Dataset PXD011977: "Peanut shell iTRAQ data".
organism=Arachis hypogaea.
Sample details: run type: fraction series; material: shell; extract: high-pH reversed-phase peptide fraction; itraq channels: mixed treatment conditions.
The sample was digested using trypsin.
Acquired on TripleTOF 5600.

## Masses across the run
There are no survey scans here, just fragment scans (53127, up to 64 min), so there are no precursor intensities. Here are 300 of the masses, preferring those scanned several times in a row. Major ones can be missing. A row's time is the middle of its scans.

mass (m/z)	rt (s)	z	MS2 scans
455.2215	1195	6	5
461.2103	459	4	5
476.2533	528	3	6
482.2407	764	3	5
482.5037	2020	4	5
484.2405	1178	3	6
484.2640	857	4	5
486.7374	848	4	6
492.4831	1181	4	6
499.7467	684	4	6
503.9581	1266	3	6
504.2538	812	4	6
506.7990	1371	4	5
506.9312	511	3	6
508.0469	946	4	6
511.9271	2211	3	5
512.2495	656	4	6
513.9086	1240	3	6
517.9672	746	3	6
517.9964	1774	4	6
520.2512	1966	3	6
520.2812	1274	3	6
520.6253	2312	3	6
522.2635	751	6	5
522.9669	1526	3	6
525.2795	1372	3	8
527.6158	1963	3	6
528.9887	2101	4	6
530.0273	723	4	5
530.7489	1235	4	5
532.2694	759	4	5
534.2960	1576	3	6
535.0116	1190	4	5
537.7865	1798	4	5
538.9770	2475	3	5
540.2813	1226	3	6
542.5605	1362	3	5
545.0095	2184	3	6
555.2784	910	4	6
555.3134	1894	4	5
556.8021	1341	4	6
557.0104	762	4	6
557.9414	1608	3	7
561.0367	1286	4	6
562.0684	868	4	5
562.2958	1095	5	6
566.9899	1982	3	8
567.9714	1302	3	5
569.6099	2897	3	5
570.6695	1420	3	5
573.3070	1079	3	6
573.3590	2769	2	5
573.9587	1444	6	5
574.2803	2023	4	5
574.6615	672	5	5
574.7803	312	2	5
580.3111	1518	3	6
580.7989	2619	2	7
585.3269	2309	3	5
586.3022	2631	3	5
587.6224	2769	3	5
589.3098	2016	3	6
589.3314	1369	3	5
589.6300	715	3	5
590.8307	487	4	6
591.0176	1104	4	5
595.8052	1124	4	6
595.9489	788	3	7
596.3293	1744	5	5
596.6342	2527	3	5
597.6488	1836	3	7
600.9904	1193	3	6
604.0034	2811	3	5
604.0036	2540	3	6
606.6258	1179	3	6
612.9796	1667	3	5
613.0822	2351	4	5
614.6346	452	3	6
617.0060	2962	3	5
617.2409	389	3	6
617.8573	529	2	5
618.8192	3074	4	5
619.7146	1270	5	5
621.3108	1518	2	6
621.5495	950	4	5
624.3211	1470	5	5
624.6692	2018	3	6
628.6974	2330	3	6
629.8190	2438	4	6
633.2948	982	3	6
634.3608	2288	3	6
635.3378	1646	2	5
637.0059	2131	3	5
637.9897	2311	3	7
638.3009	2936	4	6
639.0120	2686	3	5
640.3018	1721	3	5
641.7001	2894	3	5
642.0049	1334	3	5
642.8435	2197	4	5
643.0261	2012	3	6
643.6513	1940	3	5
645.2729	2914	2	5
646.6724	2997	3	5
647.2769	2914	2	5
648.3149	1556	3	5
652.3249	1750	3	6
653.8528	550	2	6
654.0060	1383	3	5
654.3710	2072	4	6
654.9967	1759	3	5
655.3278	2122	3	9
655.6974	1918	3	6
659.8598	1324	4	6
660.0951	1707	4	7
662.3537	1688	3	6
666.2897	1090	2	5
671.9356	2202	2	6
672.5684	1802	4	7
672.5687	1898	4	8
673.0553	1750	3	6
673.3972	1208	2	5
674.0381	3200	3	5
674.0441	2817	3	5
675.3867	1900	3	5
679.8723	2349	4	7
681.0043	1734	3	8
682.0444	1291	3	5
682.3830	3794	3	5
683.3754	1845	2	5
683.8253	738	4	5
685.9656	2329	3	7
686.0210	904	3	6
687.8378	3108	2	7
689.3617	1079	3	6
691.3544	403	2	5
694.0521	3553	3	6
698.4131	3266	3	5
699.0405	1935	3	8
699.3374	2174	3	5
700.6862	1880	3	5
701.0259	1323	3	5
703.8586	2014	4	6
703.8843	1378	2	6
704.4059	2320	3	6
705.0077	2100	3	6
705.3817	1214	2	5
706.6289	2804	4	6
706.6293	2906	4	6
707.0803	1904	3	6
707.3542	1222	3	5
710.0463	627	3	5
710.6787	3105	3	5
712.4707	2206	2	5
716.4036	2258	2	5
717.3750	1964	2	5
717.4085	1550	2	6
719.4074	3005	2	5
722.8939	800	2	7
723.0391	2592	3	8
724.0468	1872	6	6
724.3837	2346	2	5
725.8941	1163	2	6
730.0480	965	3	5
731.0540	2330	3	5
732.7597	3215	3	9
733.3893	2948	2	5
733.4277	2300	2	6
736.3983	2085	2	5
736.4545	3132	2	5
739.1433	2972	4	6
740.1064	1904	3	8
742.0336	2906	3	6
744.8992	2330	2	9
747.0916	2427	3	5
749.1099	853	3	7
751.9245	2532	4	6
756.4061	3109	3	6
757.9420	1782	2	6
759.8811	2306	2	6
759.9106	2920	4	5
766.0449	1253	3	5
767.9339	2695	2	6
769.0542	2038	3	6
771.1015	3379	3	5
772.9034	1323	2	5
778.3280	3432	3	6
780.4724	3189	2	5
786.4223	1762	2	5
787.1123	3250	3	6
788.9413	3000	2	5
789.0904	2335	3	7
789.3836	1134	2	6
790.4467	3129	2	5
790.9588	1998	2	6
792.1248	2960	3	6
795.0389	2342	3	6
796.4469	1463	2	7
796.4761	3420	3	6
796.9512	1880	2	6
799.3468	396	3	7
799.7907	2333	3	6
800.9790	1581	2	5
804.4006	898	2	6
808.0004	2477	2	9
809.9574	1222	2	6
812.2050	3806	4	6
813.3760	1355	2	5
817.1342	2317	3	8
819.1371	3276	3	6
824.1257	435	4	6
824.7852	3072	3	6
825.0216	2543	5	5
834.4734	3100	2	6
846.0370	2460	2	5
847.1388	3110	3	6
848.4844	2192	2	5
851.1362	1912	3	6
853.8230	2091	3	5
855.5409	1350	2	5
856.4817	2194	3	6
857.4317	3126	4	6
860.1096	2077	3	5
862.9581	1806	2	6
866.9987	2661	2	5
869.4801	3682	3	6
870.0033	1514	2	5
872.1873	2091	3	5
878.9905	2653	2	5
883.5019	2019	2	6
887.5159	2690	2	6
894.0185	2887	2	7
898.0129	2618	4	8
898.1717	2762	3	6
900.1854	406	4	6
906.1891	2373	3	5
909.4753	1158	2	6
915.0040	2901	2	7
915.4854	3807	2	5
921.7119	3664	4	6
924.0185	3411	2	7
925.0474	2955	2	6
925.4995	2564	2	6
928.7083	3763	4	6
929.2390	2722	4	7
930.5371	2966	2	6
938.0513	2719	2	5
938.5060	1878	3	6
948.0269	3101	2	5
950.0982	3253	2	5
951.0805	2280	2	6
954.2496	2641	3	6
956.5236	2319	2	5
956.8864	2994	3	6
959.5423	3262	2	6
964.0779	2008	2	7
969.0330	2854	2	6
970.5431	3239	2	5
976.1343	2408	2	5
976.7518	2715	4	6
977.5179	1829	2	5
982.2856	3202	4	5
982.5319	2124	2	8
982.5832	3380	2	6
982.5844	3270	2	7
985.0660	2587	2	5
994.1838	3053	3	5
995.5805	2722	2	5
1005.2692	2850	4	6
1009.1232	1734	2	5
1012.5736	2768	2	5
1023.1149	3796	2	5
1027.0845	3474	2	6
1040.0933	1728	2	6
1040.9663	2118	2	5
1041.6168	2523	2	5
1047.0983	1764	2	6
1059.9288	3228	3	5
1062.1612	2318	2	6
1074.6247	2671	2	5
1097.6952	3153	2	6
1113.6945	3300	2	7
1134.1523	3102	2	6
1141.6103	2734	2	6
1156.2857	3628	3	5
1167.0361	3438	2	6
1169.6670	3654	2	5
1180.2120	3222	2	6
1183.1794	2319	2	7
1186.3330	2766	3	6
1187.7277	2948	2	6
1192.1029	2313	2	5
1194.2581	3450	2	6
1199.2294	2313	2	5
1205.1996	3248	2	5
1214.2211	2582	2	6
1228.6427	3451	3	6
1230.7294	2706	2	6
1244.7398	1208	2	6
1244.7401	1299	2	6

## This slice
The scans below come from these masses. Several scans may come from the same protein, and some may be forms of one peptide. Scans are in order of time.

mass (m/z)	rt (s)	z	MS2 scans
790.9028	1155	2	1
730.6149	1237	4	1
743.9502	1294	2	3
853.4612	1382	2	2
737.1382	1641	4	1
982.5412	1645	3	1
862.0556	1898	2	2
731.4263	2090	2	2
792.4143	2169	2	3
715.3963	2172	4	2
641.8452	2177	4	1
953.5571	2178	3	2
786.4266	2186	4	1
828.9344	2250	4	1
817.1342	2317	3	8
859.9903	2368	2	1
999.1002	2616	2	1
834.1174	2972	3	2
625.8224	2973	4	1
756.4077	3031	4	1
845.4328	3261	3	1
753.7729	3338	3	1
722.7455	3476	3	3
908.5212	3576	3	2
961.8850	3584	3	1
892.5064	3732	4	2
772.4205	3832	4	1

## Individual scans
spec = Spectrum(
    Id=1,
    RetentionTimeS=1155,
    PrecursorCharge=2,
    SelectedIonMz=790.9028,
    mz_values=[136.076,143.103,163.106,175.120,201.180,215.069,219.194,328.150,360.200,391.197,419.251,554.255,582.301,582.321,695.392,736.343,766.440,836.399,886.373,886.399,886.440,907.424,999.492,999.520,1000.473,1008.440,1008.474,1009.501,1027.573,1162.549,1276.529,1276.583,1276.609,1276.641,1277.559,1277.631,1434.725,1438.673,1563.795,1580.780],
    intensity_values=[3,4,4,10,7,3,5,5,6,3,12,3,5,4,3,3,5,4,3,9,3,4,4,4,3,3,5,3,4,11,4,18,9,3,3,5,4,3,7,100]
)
Suggested sequence: (itraq8)-NYIAFNYSER
Conf.: 99%
Source protein: BRO1 domain-containing protein (Ahy_A09g042126, A0A445BEV0)
Annotation: 419.25 [b1+] | 1162.55 [y9+] | 175.12 [y1+] | 886.40 [y7+] | 1277.63 [b8+] | 766.44 [b4+] | 999.49 [y8+] | 582.32 [b2+] | 695.39 [b3+] | 554.26 [y4+] | 136.08 [imm Y] | 391.20 [y3+]

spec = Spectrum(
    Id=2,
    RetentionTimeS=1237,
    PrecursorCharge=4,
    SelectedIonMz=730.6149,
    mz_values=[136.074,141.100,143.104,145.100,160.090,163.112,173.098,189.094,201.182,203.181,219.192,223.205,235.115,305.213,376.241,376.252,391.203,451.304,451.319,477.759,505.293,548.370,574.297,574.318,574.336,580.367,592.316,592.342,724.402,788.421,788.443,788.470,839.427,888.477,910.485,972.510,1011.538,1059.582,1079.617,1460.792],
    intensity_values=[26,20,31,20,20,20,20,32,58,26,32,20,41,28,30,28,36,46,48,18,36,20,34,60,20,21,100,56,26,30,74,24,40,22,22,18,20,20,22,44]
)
Suggested sequence: (itraq8)-AESPVTTSVGNFVAEDTAN(deam)GSEK(itraq8)
Conf.: 85%
Source protein: Sec16 Sec23-binding domain-containing protein (Ahy_A03g016018, A0A445E1Z9)
Annotation: 592.32 [b3+] | 788.44 [b5+] | 574.32 [b3-H2O+] | 451.32 [y1+] | 839.43 [y5+] | 505.29 [b2+] | 305.21 [whole tag] | 376.25 [b1+] | 724.40 [y4+] | 910.49 [y6+] | 580.37 [y2+] | 1059.58 [b8-H2O+] | 1011.54 [y7+]

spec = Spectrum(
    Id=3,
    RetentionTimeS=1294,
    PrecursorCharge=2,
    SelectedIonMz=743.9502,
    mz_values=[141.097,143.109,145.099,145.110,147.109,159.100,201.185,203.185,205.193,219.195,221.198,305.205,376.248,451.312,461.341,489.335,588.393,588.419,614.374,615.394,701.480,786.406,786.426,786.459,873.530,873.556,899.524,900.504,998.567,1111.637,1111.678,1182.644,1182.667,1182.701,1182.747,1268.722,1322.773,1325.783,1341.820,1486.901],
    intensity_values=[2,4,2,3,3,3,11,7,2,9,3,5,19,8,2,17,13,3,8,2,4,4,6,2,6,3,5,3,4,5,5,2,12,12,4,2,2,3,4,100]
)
Suggested sequence: (itraq8)-ALVLGDYK(itraq8)
Conf.: 99%
Source protein: Sec16 Sec23-binding domain-containing protein (Ahy_A03g016018, A0A445E1Z9)
Annotation: 1486.90 [precursor+] | 376.25 [b1+] | 489.34 [b2+] | 588.39 [b3+] | 614.37 [y2+] | 451.31 [y1+] | 873.53 [b6+] | 786.43 [y4+] | 899.52 [y5+] | 1111.68 [y7+] | 701.48 [b4+] | 998.57 [y6+] | 461.34 [a2+]

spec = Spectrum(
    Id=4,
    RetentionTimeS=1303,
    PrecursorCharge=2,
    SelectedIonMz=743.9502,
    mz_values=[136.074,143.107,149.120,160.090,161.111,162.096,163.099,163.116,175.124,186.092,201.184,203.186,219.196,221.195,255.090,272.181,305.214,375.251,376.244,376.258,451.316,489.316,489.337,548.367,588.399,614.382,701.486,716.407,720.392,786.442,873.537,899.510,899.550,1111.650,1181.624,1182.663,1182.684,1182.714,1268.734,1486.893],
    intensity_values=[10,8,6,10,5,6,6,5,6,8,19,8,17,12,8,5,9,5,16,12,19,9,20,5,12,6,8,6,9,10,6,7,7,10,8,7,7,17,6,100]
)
The same precursor as scan 3 and at about the same time. The peaks in common include scan 3's b2+, b3+, b4+, b6+, y1+, y2+, y4+ and y5+.
Suggested sequence: (itraq8)-ALVLGDYK(itraq8)
Conf.: 99%
Source protein: Sec16 Sec23-binding domain-containing protein (Ahy_A03g016018, A0A445E1Z9)
Annotation: 489.34 [b2+] | 451.32 [y1+] | 376.24 [b1+] | 588.40 [b3+] | 136.07 [imm Y] | 1111.65 [y7+] | 786.44 [y4+] | 305.21 [whole tag] | 701.49 [b4+] | 899.51 [y5+] | 614.38 [y2+] | 873.54 [b6+]

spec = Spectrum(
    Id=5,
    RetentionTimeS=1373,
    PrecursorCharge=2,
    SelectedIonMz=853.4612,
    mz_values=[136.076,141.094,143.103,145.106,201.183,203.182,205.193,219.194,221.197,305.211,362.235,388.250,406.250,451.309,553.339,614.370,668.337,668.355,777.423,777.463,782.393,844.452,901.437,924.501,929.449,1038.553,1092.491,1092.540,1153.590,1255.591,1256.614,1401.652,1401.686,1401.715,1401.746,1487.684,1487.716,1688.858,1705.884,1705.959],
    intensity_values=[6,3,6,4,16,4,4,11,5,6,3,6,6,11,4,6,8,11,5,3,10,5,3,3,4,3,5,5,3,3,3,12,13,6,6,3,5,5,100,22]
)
Suggested sequence: (itraq8)-TFDNFYYK(itraq8)
Conf.: 99%
Source protein: Peroxidase (Ahy_A01g003432, A0A445ETI3)
Annotation: 668.36 [b3+] | 782.39 [b4+] | 136.08 [imm Y] | 614.37 [y2+] | 305.21 [whole tag] | 844.45 [precursor-H2O++] | 1092.54 [b6+] | 929.45 [b5+] | 553.34 [b2+] | 1038.55 [y5+] | 924.50 [y4+] | 1153.59 [y6+] | 1255.59 [b7+]

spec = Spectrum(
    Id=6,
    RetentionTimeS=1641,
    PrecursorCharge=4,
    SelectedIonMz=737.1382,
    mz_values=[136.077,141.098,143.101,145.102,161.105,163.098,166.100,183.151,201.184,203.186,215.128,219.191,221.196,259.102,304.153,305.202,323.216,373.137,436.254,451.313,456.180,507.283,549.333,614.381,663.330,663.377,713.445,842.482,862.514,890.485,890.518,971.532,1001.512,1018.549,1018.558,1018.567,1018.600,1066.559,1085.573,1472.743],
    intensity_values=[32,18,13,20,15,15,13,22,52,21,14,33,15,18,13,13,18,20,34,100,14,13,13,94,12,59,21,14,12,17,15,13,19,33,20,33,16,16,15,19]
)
Suggested sequence: (itraq8)-MLNLNQPINASSTTANEEVYK(itraq8)
Conf.: 99%
Source protein: SEC1 family transport protein SLY1 (Ahy_B03g062164, A0A444ZT86)
Annotation: 451.31 [y1+] | 614.38 [y2+] | 663.38 [b3+] | 436.25 [b1+] | 1018.57 [b6+] | 136.08 [imm Y] | 713.45 [y3+] | 373.14 [int NEE] | 1085.57 [y6+] | 890.52 [b5+] | 842.48 [y4+] | 549.33 [b2+] | 971.53 [y5+] | 862.51 [a5+]

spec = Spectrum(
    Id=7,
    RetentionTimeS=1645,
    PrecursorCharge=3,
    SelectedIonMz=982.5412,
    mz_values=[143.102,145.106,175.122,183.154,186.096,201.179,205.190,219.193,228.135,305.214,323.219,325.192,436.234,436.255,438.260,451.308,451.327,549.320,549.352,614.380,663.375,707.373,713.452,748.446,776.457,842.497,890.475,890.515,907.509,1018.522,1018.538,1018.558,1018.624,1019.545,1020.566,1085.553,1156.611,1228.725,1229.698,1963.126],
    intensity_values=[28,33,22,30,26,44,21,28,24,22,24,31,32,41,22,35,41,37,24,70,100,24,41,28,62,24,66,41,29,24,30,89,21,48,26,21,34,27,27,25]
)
Same neutral mass as scan 6, at another charge and at about the same time. Shared peaks include that scan's b1+, b3+, b5+, b6+, y2+, y3+ and y4+.
Suggested sequence: (itraq8)-MLNLNQPINASSTTANEEVYK(itraq8)
Conf.: 99%
Source protein: SEC1 family transport protein SLY1 (Ahy_B03g062164, A0A444ZT86)
Annotation: 663.38 [b3+] | 1018.56 [b6+] | 614.38 [y2+] | 776.46 [b4+] | 451.33 [y1+] | 890.52 [b5+] | 713.45 [y3+] | 436.26 [b1+] | 1156.61 [y7+] | 1228.73 [b8+] | 228.14 [int LN] | 842.50 [y4+] | 305.21 [whole tag] | 1085.55 [y17++]

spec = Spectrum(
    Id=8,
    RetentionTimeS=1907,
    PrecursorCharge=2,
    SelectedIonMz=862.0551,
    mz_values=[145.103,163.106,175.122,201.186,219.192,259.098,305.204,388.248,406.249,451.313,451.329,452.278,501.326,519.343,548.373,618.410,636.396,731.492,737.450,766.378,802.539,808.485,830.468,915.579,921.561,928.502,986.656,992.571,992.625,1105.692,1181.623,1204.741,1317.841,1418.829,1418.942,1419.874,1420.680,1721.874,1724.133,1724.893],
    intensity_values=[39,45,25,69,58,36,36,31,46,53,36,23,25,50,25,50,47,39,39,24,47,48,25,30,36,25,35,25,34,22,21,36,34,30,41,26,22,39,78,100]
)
Suggested sequence: (itraq8)-TIVLALATGQK(itraq8)
Conf.: 99%
Source protein: Sec16 Sec23-binding domain-containing protein (Ahy_A03g016018, A0A445E1Z9)
Annotation: 451.31 [y1+] | 519.34 [b2+] | 618.41 [b3+] | 808.49 [y5+] | 802.54 [b5+] | 636.40 [y3+] | 731.49 [b4+] | 737.45 [y4+] | 921.56 [y6+] | 1204.74 [y9+] | 986.66 [b7+] | 1317.84 [y10+] | 501.33 [b2-H2O+] | 452.28 [y6-H2O++] | 1105.69 [y8+]

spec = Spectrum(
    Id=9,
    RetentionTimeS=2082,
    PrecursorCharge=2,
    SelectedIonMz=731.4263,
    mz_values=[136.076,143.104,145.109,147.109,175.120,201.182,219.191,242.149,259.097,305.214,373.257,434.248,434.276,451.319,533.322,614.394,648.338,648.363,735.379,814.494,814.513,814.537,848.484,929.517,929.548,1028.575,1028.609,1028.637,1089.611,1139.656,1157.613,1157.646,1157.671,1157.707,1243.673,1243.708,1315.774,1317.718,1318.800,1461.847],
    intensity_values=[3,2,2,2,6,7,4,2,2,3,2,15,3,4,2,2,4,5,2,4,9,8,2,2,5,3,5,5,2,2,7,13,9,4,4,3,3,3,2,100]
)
Suggested sequence: (itraq8)-EVDSILQVVR
Conf.: 99%
Source protein: Obg-like ATPase 1 (Ahy_B03g064756, A0A445A0D4)
Annotation: 1461.85 [precursor+] | 434.25 [b1+] | 814.51 [y7+] | 175.12 [y1+] | 1028.61 [y9+] | 929.55 [y8+] | 648.36 [b3+] | 305.21 [whole tag] | 735.38 [b4+] | 1089.61 [b7+] | 614.39 [y5+] | 533.32 [b2+] | 373.26 [y3+]

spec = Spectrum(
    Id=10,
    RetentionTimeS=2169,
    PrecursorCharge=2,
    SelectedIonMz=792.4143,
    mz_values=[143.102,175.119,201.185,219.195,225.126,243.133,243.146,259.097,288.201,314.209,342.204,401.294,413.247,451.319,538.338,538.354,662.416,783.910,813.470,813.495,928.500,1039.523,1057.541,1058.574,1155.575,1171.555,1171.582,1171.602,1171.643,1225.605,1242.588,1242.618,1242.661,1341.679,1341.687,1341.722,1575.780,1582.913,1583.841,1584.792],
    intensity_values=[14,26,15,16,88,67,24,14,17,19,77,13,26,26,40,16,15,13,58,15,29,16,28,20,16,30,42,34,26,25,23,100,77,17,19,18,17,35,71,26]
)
Suggested sequence: (ac)-SLVANEDFQHILR
Conf.: 99%
Source protein: 40S ribosomal protein S18 (Ahy_A09g041659, A0A445BDE3)
Annotation: 1242.62 [y10+] | 225.13 [b2-H2O+] | 342.20 [b3+] | 243.13 [b2+] | 813.47 [y6+] | 1171.58 [y9+] | 928.50 [y7+] | 1057.54 [y8+] | 175.12 [y1+] | 1225.61 [y10-NH3+] | 1341.69 [y11+] | 314.21 [a3+] | 288.20 [y2+] | 1039.52 [y8-H2O+] | 538.35 [y4+]

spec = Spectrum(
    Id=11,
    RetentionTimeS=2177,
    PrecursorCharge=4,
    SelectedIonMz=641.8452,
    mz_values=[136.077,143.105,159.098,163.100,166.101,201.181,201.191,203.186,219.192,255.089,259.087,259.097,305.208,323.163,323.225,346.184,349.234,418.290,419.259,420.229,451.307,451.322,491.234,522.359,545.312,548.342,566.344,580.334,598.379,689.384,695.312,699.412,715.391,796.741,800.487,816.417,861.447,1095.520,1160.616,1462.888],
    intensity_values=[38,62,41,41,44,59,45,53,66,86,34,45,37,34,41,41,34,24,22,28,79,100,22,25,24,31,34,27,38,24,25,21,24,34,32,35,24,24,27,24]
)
Suggested sequence: not identified

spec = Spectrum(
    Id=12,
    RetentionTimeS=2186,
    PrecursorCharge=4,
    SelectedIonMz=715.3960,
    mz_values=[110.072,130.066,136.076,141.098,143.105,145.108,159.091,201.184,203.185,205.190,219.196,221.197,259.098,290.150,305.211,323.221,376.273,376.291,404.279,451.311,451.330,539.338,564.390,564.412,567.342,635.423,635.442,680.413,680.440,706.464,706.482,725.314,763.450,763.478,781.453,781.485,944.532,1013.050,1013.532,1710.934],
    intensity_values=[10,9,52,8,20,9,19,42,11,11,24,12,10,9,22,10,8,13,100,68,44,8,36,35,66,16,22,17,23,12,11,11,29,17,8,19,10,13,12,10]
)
Suggested sequence: (itraq8)-VYLTYLNTRPPSWEQAAIK(itraq8)
Conf.: 99%
Source protein: allantoinase (Ahy_B10g101038, A0A444WYF6)
Annotation: 404.28 [b1+] | 451.31 [y1+] | 567.34 [b2+] | 136.08 [imm Y] | 564.41 [y2+] | 763.45 [b10++] | 680.44 [b3+] | 635.44 [y3+] | 159.09 [imm W] | 781.49 [b4+] | 763.48 [b4-H2O+] | 1013.05 [b14++] | 376.29 [a1+] | 706.48 [y4+] | 944.53 [b5+]

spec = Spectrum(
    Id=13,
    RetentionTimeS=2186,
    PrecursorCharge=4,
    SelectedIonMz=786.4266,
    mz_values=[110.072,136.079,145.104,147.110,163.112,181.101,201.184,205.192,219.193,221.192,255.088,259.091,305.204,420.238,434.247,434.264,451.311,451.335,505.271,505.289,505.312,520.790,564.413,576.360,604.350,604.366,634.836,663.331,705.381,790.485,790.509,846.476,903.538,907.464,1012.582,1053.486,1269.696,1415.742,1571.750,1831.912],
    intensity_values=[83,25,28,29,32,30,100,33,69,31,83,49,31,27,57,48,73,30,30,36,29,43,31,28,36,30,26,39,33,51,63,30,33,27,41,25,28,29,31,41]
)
Suggested sequence: (itraq8)-EAVLEGHIDFLTSDHSPTVPELK(itraq8)
Conf.: 99%
Source protein: allantoinase (Ahy_B10g101038, A0A444WYF6)
Annotation: 110.07 [imm H] | 451.31 [y1+] | 790.51 [y4+] | 434.25 [b1+] | 520.79 [b7++] | 1831.91 [b14+] | 505.29 [b2+] | 705.38 [y10-NH3++] | 564.41 [y2+] | 604.37 [b3+] | 505.27 [y11+++] | 846.48 [b5+] | 1415.74 [b10+] | 576.36 [a3+] | 907.46 [b14-H2O++] | 634.84 [b9++]

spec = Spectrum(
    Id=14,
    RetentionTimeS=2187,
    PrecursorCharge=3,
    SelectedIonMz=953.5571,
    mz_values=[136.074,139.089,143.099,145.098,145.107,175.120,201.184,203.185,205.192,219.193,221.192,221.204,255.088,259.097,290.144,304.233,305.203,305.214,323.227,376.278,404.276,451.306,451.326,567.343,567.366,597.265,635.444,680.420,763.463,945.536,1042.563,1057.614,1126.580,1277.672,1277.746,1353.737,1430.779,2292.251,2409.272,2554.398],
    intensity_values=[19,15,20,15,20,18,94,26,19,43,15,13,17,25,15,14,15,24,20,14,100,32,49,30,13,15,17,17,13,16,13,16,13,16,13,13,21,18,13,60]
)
The same neutral mass as scan 12, in a different charge state and at about the same time. Recurring here: scan 12's b1+, b2+ and y3+.
Suggested sequence: (itraq8)-VYLTYLNTRPPSWEQAAIK(itraq8)
Conf.: 90%
Source protein: allantoinase (Ahy_B10g101038, A0A444WYF6)
Annotation: 404.28 [b1+] | 451.33 [y1+] | 567.34 [b2+] | 1430.78 [y10+] | 136.07 [imm Y] | 2292.25 [y17+] | 680.42 [b3+] | 635.44 [y3+] | 1057.61 [b6+] | 597.27 [int PPSWE] | 376.28 [a1+] | 763.46 [b4-H2O+]

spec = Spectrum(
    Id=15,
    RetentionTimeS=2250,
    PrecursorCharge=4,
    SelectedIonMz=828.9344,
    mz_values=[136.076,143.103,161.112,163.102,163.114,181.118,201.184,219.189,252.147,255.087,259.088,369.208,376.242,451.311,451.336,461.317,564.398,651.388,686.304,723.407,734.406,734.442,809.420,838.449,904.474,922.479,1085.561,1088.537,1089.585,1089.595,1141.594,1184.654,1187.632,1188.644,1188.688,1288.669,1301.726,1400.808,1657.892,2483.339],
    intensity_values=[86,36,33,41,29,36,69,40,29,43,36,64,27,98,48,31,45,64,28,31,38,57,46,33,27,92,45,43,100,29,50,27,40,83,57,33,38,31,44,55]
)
Suggested sequence: (itraq8)-GMQSTIYVEM(ox)APGVSTEDLYQQLK(itraq8)
Conf.: 60%
Source protein: Semialdehyde dehydrogenase NAD-binding domain-containing protein (Ahy_A10g049498, A0A445B796), if the peptide is right
Annotation: 451.31 [y1+] | 922.48 [b6+] | 136.08 [imm Y] | 809.42 [b5+] | 564.40 [y2+] | 1085.56 [b7+] | 904.47 [b6-H2O+]

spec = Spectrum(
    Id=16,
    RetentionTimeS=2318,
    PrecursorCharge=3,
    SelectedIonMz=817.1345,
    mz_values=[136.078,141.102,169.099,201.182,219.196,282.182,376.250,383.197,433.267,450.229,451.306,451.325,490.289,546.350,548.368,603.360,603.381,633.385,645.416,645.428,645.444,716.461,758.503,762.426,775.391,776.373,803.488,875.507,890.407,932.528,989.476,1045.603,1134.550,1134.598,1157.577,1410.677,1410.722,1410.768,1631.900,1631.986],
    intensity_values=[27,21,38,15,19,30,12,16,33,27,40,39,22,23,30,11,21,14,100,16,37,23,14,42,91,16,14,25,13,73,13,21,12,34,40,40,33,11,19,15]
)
Suggested sequence: (itraq8)-ANLLSSEDFEPALIPPK(itraq8)
Conf.: 75%
Annotation: 451.33 [y1+] | 1134.60 [b8+] | 1410.72 [b10+] | 282.18 [int PAL] | 548.37 [y2+] | 716.46 [b4+] | 490.29 [b2+] | 603.38 [b3+] | 645.43 [y3+] | 758.50 [y4+] | 803.49 [b5+] | 376.25 [b1+]

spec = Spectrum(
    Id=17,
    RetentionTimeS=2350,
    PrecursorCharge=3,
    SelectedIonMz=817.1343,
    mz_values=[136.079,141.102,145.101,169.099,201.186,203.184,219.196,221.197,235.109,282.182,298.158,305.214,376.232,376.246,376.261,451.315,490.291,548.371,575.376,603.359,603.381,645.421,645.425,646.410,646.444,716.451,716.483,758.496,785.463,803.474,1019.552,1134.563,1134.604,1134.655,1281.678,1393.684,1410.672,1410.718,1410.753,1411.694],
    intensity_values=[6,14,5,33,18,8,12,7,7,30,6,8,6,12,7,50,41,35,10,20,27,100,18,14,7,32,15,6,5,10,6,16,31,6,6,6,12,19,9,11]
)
Suggested sequence: (itraq8)-ANLLSSEDFEPALIPPK(itraq8)
Conf.: 75%
Annotation: 451.32 [y1+] | 490.29 [b2+] | 548.37 [y2+] | 716.45 [b4+] | 1134.60 [b8+] | 282.18 [int PAL] | 603.38 [b3+] | 1410.72 [b10+] | 645.43 [y3+] | 376.25 [b1+] | 575.38 [a3+] | 305.21 [whole tag] | 1281.68 [b9+] | 1393.68 [b10-NH3+] | 758.50 [y4+] | 1019.55 [b7+]

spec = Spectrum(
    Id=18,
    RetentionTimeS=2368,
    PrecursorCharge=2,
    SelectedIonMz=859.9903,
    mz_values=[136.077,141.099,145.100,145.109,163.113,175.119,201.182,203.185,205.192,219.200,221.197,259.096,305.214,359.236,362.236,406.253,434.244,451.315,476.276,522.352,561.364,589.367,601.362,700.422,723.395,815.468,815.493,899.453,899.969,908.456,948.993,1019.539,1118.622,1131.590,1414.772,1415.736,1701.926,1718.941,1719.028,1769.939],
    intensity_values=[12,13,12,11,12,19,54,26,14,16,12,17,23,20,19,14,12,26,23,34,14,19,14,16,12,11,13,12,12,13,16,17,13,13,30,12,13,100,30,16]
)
Suggested sequence: (itraq8)-GNISLDDVIEIAR
Conf.: 99%
Source protein: 60S ribosomal protein L12 (Ahy_A08g039308, A0A445BVX4)
Annotation: 476.28 [b2+] | 305.21 [whole tag] | 359.24 [y3+] | 589.37 [b3+] | 362.24 [b1+] | 175.12 [y1+] | 1019.54 [b7+] | 700.42 [y6+] | 601.36 [y5+] | 561.36 [a3+] | 815.47 [y7+]

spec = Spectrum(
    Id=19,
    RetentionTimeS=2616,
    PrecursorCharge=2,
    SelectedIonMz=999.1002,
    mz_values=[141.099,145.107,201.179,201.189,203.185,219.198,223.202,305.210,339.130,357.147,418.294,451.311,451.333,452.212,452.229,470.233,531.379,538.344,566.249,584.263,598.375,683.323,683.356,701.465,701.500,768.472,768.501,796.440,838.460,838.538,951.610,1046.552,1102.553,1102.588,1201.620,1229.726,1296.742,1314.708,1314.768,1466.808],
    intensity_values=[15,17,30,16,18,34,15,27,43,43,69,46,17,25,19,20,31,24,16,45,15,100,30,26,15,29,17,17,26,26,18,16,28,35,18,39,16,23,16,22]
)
Suggested sequence: (itraq8)-LIGLHLYDGLFK(itraq8)
Conf.: 99%
Source protein: DNA damage-binding protein 1 (Ahy_A03g012983, A0A445DUK9)
Annotation: 418.29 [b1+] | 451.31 [y1+] | 1229.73 [b8+] | 531.38 [b2+] | 305.21 [whole tag] | 838.54 [b5+] | 1466.81 [y10+] | 951.61 [b6+] | 768.50 [y4+] | 1296.74 [y8+] | 598.38 [y2+] | 701.50 [b4+]

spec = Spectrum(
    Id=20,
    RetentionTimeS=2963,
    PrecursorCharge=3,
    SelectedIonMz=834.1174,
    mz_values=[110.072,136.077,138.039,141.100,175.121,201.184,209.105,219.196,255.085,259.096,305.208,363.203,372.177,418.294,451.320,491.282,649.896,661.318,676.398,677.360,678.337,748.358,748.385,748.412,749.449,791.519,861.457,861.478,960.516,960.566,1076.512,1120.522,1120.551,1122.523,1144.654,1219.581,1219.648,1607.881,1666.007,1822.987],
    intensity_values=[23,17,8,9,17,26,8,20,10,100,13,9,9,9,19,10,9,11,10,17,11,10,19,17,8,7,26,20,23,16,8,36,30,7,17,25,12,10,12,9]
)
Suggested sequence: (itraq8)-WADALVIAHVGNASLWESTR
Conf.: 90%
Source protein: Sec16 Sec23-binding domain-containing protein (Ahy_A03g016018, A0A445E1Z9)
Annotation: 1120.55 [y10+] | 110.07 [imm H] | 861.48 [b5+] | 748.39 [b4+] | 1144.65 [b8+] | 677.36 [b3+] | 175.12 [y1+] | 1822.99 [b15+] | 363.20 [y3+]

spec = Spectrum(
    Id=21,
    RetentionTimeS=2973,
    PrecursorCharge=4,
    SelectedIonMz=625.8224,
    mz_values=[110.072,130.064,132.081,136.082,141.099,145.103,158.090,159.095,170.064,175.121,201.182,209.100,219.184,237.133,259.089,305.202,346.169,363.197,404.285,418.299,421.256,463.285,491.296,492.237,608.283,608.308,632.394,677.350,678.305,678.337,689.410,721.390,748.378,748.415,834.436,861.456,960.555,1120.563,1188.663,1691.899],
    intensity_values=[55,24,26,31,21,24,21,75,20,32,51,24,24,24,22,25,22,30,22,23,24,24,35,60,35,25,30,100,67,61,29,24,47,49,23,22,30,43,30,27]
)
Same neutral mass as scan 20, at another charge and at about the same time. The peaks in common include scan 20's b3+, b4+, y1+ and y3+.
Suggested sequence: (itraq8)-WADALVIAHVGNASLWESTR
Conf.: 90%
Source protein: Sec16 Sec23-binding domain-containing protein (Ahy_A03g016018, A0A445E1Z9)
Annotation: 677.35 [b3+] | 678.31 [y5+] | 492.24 [y4+] | 110.07 [imm H] | 748.38 [b4+] | 491.30 [b1+] | 175.12 [y1+] | 363.20 [y3+] | 960.56 [b6+] | 1691.90 [b14-H2O+] | 421.26 [int VIAH] | 861.46 [b5+] | 346.17 [y3-NH3+] | 158.09 [y1-NH3+]

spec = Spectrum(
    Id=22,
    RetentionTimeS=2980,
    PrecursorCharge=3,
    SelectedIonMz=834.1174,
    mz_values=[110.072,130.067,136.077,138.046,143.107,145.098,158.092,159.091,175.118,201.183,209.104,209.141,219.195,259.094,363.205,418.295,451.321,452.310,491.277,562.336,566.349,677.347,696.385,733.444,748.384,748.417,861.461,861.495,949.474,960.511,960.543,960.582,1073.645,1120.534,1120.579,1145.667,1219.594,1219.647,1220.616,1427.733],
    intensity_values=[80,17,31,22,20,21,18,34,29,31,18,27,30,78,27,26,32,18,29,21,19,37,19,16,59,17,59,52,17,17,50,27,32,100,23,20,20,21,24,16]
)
Same precursor as scan 20 and at about the same time. Recurring here: scan 20's b3+, b4+, b5+, y1+, y3+ and y10+.
Suggested sequence: (itraq8)-WADALVIAHVGNASLWESTR
Conf.: 99%
Source protein: Sec16 Sec23-binding domain-containing protein (Ahy_A03g016018, A0A445E1Z9)
Annotation: 1120.53 [y10+] | 110.07 [imm H] | 861.46 [b5+] | 748.38 [b4+] | 960.54 [b6+] | 677.35 [b3+] | 159.09 [imm W] | 1073.65 [b7+] | 175.12 [y1+] | 363.21 [y3+] | 562.34 [b2+] | 1219.59 [y11+] | 158.09 [y1-NH3+] | 209.10 [int AH] | 949.47 [y8+]

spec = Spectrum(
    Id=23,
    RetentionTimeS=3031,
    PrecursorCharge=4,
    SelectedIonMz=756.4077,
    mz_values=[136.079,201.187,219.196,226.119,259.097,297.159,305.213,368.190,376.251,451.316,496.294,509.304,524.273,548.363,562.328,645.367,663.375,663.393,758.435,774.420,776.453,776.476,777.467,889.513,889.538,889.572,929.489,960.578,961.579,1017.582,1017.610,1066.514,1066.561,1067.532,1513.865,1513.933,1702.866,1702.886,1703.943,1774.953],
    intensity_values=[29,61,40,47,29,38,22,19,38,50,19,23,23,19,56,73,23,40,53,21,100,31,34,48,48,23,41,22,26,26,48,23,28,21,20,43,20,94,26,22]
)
Suggested sequence: (itraq8)-AWTILAGMTAPQAAGVIHSDFEK(itraq8)
Conf.: 99%
Source protein: Obg-like ATPase 1 (Ahy_B03g064756, A0A445A0D4)
Annotation: 776.45 [b4+] | 1702.89 [y13+] | 645.37 [b3-H2O+] | 562.33 [b2+] | 758.44 [b4-H2O+] | 451.32 [y1+] | 889.54 [b5+] | 1017.61 [b7+] | 226.12 [int PQ] | 929.49 [y5+] | 376.25 [b1+] | 1066.56 [y6+] | 961.58 [b6+ 13C] | 663.38 [b3+] | 960.58 [b6+] | 305.21 [whole tag] | 1067.53 [y18++] | 368.19 [int APQA]

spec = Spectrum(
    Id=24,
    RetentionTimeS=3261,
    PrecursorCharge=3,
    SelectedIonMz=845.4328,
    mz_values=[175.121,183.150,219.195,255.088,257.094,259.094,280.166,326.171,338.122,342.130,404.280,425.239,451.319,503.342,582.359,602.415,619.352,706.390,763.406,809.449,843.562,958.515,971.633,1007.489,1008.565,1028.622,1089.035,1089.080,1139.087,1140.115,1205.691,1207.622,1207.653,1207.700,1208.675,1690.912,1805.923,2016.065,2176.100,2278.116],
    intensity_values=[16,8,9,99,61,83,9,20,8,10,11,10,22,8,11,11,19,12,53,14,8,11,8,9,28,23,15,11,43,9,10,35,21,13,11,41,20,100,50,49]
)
Suggested sequence: (itraq8)-SGAAATEDLLETLGDFTSK(itraq8)
Conf.: 55%
Not ruled out: (itraq8)-VTTSFYRNSTSDNSSMK(itraq8) via the M+1 peak, probability 15%
The evidence is split between these peptides.
Source protein: Methyltransferase type 11 domain-containing protein (Ahy_B03g068787, A0A445AAV0), if the peptide is right
Annotation (best match): 451.32 [y1+] | 958.52 [y6+] | 1007.49 [b8+]

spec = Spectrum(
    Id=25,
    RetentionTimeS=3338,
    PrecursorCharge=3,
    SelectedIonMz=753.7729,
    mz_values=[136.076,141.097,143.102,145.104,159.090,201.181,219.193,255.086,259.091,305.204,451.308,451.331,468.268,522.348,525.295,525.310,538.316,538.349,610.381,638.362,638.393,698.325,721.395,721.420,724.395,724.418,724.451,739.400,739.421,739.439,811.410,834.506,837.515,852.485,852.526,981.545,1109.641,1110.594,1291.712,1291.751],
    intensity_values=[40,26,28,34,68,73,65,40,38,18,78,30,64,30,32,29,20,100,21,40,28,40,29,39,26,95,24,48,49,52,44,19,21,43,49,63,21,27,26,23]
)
Suggested sequence: (itraq8)-YGLTLEQLSLLWSK(itraq8)
Conf.: 99%
Source protein: allantoinase (Ahy_B10g101038, A0A444WYF6)
Annotation: 538.35 [y2+] | 724.42 [y3+] | 451.31 [y1+] | 159.09 [imm W] | 468.27 [b1+] | 981.55 [b6+] | 852.53 [b5+] | 739.42 [b4+] | 136.08 [imm Y] | 721.42 [b4-H2O+] | 525.30 [b2+] | 638.39 [b3+] | 1291.71 [b9-H2O+] | 610.38 [a3+] | 837.52 [y4+] | 834.51 [b5-H2O+]

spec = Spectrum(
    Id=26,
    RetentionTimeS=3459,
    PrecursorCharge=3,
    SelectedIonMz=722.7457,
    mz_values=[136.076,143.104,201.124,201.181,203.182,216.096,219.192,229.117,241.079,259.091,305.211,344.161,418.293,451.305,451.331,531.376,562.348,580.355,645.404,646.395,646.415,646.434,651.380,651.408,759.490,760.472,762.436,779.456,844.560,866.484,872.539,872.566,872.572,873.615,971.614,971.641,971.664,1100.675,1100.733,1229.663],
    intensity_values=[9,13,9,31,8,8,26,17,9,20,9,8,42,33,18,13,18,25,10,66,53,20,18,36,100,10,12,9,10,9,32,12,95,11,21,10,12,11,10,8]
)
Suggested sequence: (itraq8)-LLDLLVEEASQAEK(itraq8)
Conf.: 99%
Source protein: RNA helicase (Ahy_A01g004232, A0A445EVK0)
Annotation: 759.49 [b4+] | 872.57 [b5+] | 646.42 [b3+] | 418.29 [b1+] | 651.41 [y3+] | 580.36 [y2+] | 259.09 [int EE] | 562.35 [y2-H2O+] | 229.12 [int LD] | 531.38 [b2+] | 762.44 [y4-NH3+] | 1100.68 [b7+] | 971.64 [b6+] | 866.48 [y5+] | 779.46 [y4+] | 201.12 [int LD-CO] | 305.21 [whole tag] | 241.08 [int EE-H2O] | 216.10 [int SQ]

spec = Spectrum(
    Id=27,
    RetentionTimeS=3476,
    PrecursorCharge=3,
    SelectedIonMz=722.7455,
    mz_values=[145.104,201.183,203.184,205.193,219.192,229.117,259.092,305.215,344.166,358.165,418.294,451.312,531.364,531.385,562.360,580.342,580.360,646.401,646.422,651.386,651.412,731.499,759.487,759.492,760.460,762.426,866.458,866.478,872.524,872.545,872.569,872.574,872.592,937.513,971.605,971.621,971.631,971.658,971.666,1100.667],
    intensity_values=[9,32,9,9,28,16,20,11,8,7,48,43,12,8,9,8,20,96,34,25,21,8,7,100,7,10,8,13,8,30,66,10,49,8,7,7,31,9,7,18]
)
Same precursor as scan 26 and at about the same time. Recurring here: scan 26's b2+, b3+, b4+, b5+, b6+, b7+, y2+ and y5+.
Suggested sequence: (itraq8)-LLDLLVEEASQAEK(itraq8)
Conf.: 99%
Source protein: RNA helicase (Ahy_A01g004232, A0A445EVK0)
Annotation: 759.49 [b4+] | 646.40 [b3+] | 418.29 [b1+] | 451.31 [y1+] | 971.63 [b6+] | 651.39 [y3+] | 580.36 [y2+] | 259.09 [int EE] | 1100.67 [b7+] | 229.12 [int LD] | 866.48 [y5+] | 762.43 [y4-NH3+] | 872.57 [b5+] | 562.36 [y2-H2O+] | 531.39 [b2+] | 866.46 [y13-NH3++] | 937.51 [y6+] | 358.17 [int ASQA]

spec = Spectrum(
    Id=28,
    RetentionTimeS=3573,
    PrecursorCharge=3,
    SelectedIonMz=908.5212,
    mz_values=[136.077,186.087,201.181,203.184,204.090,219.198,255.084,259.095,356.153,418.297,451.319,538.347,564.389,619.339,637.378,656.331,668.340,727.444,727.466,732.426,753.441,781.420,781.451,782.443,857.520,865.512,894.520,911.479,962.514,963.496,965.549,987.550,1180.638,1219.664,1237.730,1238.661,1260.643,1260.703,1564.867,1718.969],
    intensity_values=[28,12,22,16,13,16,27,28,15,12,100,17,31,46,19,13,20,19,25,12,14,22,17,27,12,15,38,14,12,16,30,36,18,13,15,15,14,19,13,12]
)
Suggested sequence: (itraq8)-YAEILASQGLLTTAMEYLK(itraq8)
Conf.: 99%
Source protein: Sec16 Sec23-binding domain-containing protein (Ahy_A03g016018, A0A445E1Z9)
Annotation: 451.32 [y1+] | 894.52 [b5+] | 987.55 [y5+] | 965.55 [b6+] | 136.08 [imm Y] | 727.47 [y3+] | 1260.70 [y8+] | 1180.64 [b8+] | 781.45 [b4+] | 753.44 [a4+] | 1564.87 [b12+] | 1219.66 [b9-H2O+] | 1718.97 [b14-H2O+] | 186.09 [int QG]

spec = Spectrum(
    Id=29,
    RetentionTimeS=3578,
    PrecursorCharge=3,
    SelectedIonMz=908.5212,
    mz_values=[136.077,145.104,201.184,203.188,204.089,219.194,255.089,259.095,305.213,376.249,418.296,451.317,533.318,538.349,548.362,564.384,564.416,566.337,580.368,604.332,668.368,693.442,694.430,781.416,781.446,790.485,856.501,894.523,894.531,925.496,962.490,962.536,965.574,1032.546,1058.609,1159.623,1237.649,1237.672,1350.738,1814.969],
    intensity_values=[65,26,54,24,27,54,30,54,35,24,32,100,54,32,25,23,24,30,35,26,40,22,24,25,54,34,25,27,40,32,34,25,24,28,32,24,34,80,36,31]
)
The same precursor as scan 28 and at about the same time. Recurring here: scan 28's b4+, b5+ and y1+.
Suggested sequence: (itraq8)-YAEILASQGLLTTAMEYLK(itraq8)
Conf.: 98%
Source protein: Sec16 Sec23-binding domain-containing protein (Ahy_A03g016018, A0A445E1Z9)
Annotation: 451.32 [y1+] | 1237.67 [b9+] | 136.08 [imm Y] | 781.45 [b4+] | 668.37 [b3+] | 1350.74 [b10+] | 305.21 [whole tag] | 894.52 [b5+] | 856.50 [y4+] | 1159.62 [y7+] | 965.57 [b6+]

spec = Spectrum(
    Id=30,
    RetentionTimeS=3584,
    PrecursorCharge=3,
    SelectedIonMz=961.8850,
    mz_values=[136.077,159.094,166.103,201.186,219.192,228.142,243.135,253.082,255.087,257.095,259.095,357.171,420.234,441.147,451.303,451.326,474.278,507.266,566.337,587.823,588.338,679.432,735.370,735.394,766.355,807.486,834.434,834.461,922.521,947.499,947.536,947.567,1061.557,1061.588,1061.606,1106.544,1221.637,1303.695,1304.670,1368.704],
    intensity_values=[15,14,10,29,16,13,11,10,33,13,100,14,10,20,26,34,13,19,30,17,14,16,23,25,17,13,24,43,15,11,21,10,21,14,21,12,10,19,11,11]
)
Suggested sequence: (itraq8)-SDIDVINLELVFADLDQIDK(itraq8)
Conf.: 99%
Source protein: Obg-like ATPase 1 (Ahy_B03g064756, A0A445A0D4)
Annotation: 834.46 [b5+] | 451.33 [y1+] | 566.34 [y2+] | 735.39 [b4+] | 947.54 [b6+] | 1303.70 [b9+] | 507.27 [b2+] | 679.43 [y3+] | 922.52 [y5+] | 1061.59 [b7+] | 807.49 [y4+] | 1368.70 [y9+]

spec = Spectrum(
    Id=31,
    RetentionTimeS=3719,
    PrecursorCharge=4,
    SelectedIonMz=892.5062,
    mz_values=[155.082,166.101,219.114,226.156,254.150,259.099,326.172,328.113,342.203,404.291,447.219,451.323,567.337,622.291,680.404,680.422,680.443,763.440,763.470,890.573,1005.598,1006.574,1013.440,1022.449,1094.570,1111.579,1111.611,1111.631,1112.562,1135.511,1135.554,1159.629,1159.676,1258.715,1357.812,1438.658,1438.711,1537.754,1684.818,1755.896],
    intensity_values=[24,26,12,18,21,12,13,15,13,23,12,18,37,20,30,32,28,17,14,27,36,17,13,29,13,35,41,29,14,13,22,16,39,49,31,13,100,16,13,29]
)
Suggested sequence: (itraq8)-VYLPIDPGVVLLDIAFVPDDPNHGFLLGTR
Conf.: 90%
Source protein: Photosynthesis system II assembly factor Ycf48/Hcf136-like domain-containing protein (Ahy_B03g067815, A0A445A7Z3)
Annotation: 1438.71 [y13+] | 1258.72 [b9+] | 1111.61 [y10+] | 1159.68 [b8+] | 567.34 [b2+] | 1005.60 [b6+] | 680.42 [b3+] | 1357.81 [b10+] | 1755.90 [y16+] | 890.57 [b5+] | 155.08 [int PG] | 254.15 [int PGV] | 763.44 [y7+] | 1537.75 [y14+] | 328.11 [int PDD] | 326.17 [int PID] | 1684.82 [y15+] | 1094.57 [y10-NH3+] | 342.20 [int LLD] | 219.11 [int AF]

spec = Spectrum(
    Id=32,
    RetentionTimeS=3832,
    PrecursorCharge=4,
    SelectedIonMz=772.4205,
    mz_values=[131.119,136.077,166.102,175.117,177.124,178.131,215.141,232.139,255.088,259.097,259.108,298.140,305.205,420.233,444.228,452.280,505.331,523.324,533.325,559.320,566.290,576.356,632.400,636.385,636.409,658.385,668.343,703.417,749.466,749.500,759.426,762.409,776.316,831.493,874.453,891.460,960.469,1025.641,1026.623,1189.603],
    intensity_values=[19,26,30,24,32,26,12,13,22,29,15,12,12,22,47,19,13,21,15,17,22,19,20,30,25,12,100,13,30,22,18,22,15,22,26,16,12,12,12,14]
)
Suggested sequence: (itraq8)-FAILYLISSETINQSEVDTVEAALR
Conf.: 90%
Source protein: SEC1 family transport protein SLY1 (Ahy_B03g062164, A0A444ZT86)
Annotation: 874.45 [y8+] | 136.08 [imm Y] | 636.41 [b3+] | 175.12 [y1+] | 749.50 [b4+] | 523.32 [b2+] | 452.28 [b1+] | 759.43 [y7+] | 559.32 [y5+] | 1189.60 [y11+] | 658.39 [y6+] | 1025.64 [b6+]

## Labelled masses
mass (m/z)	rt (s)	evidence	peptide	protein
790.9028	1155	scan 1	(itraq8)-NYIAFNYSER	BRO1 domain-containing protein (A0A445BEV0)
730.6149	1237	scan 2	(itraq8)-AESPVTTSVGNFVAEDTAN(deam)GSEK(itraq8)	Sec16 Sec23-binding domain-containing protein (A0A445E1Z9)
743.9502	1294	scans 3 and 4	(itraq8)-ALVLGDYK(itraq8)	Sec16 Sec23-binding domain-containing protein (A0A445E1Z9)
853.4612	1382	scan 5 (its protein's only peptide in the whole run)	(itraq8)-TFDNFYYK(itraq8)	Peroxidase (A0A445ETI3) (rests on one peptide)
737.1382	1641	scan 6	(itraq8)-MLNLNQPINASSTTANEEVYK(itraq8)	SEC1 family transport protein SLY1 (A0A444ZT86)
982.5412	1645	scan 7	(itraq8)-MLNLNQPINASSTTANEEVYK(itraq8)	SEC1 family transport protein SLY1 (A0A444ZT86)
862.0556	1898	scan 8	(itraq8)-TIVLALATGQK(itraq8)	Sec16 Sec23-binding domain-containing protein (A0A445E1Z9)
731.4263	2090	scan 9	(itraq8)-EVDSILQVVR	Obg-like ATPase 1 (A0A445A0D4)
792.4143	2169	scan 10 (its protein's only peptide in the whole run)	(ac)-SLVANEDFQHILR	40S ribosomal protein S18 (A0A445BDE3) (rests on one peptide)
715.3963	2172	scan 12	(itraq8)-VYLTYLNTRPPSWEQAAIK(itraq8)	allantoinase (A0A444WYF6)
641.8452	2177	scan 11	unknown	-
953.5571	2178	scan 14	(itraq8)-VYLTYLNTRPPSWEQAAIK(itraq8)	allantoinase (A0A444WYF6)
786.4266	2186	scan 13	(itraq8)-EAVLEGHIDFLTSDHSPTVPELK(itraq8)	allantoinase (A0A444WYF6)
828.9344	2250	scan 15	(itraq8)-GMQSTIYVEM(ox)APGVSTEDLYQQLK(itraq8) (uncertain)	Semialdehyde dehydrogenase NAD-binding domain-containing protein (A0A445B796), if the peptide is right
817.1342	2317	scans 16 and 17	(itraq8)-ANLLSSEDFEPALIPPK(itraq8) (uncertain)	-
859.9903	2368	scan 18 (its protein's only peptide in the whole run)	(itraq8)-GNISLDDVIEIAR	60S ribosomal protein L12 (A0A445BVX4) (rests on one peptide)
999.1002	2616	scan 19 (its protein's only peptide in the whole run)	(itraq8)-LIGLHLYDGLFK(itraq8)	DNA damage-binding protein 1 (A0A445DUK9) (rests on one peptide)
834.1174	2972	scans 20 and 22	(itraq8)-WADALVIAHVGNASLWESTR	Sec16 Sec23-binding domain-containing protein (A0A445E1Z9)
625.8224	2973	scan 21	(itraq8)-WADALVIAHVGNASLWESTR	Sec16 Sec23-binding domain-containing protein (A0A445E1Z9)
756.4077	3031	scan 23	(itraq8)-AWTILAGMTAPQAAGVIHSDFEK(itraq8)	Obg-like ATPase 1 (A0A445A0D4)
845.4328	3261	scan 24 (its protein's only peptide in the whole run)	(itraq8)-SGAAATEDLLETLGDFTSK(itraq8) (uncertain)	Methyltransferase type 11 domain-containing protein (A0A445AAV0), if the peptide is right (rests on one peptide)
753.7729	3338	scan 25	(itraq8)-YGLTLEQLSLLWSK(itraq8)	allantoinase (A0A444WYF6)
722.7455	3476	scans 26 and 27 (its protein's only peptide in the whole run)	(itraq8)-LLDLLVEEASQAEK(itraq8)	RNA helicase (A0A445EVK0) (rests on one peptide)
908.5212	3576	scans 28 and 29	(itraq8)-YAEILASQGLLTTAMEYLK(itraq8)	Sec16 Sec23-binding domain-containing protein (A0A445E1Z9)
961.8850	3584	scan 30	(itraq8)-SDIDVINLELVFADLDQIDK(itraq8)	Obg-like ATPase 1 (A0A445A0D4)
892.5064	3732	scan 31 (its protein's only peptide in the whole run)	(itraq8)-VYLPIDPGVVLLDIAFVPDDPNHGFLLGTR	Photosynthesis system II assembly factor Ycf48/Hcf136-like domain-containing protein (A0A445A7Z3) (rests on one peptide)
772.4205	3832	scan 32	(itraq8)-FAILYLISSETINQSEVDTVEAALR	SEC1 family transport protein SLY1 (A0A444ZT86)

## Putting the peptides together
- Scans 2, 3, 4, 8, 20, 21, 22, 28 and 29: 5 peptides of Sec16 Sec23-binding domain-containing protein (Ahy_A03g016018, A0A445E1Z9). These scans cover residues 525-547, 569-576, 588-607, 719-729 and 742-760 of its 1117 residues.
- Scans 6, 7 and 32: 2 peptides of SEC1 family transport protein SLY1 (Ahy_B03g062164, A0A444ZT86). These scans cover residues 16-36 and 423-447 of its 621 residues.
- Scans 9, 23 and 30: 3 peptides of Obg-like ATPase 1 (Ahy_B03g064756, A0A445A0D4). These scans cover residues 251-260, 278-297 and 453-475 of its 524 residues.
- Scans 12, 13, 14 and 25: 3 peptides of allantoinase (Ahy_B10g101038, A0A444WYF6). These scans cover residues 260-278, 363-385 and 416-429 of its 515 residues.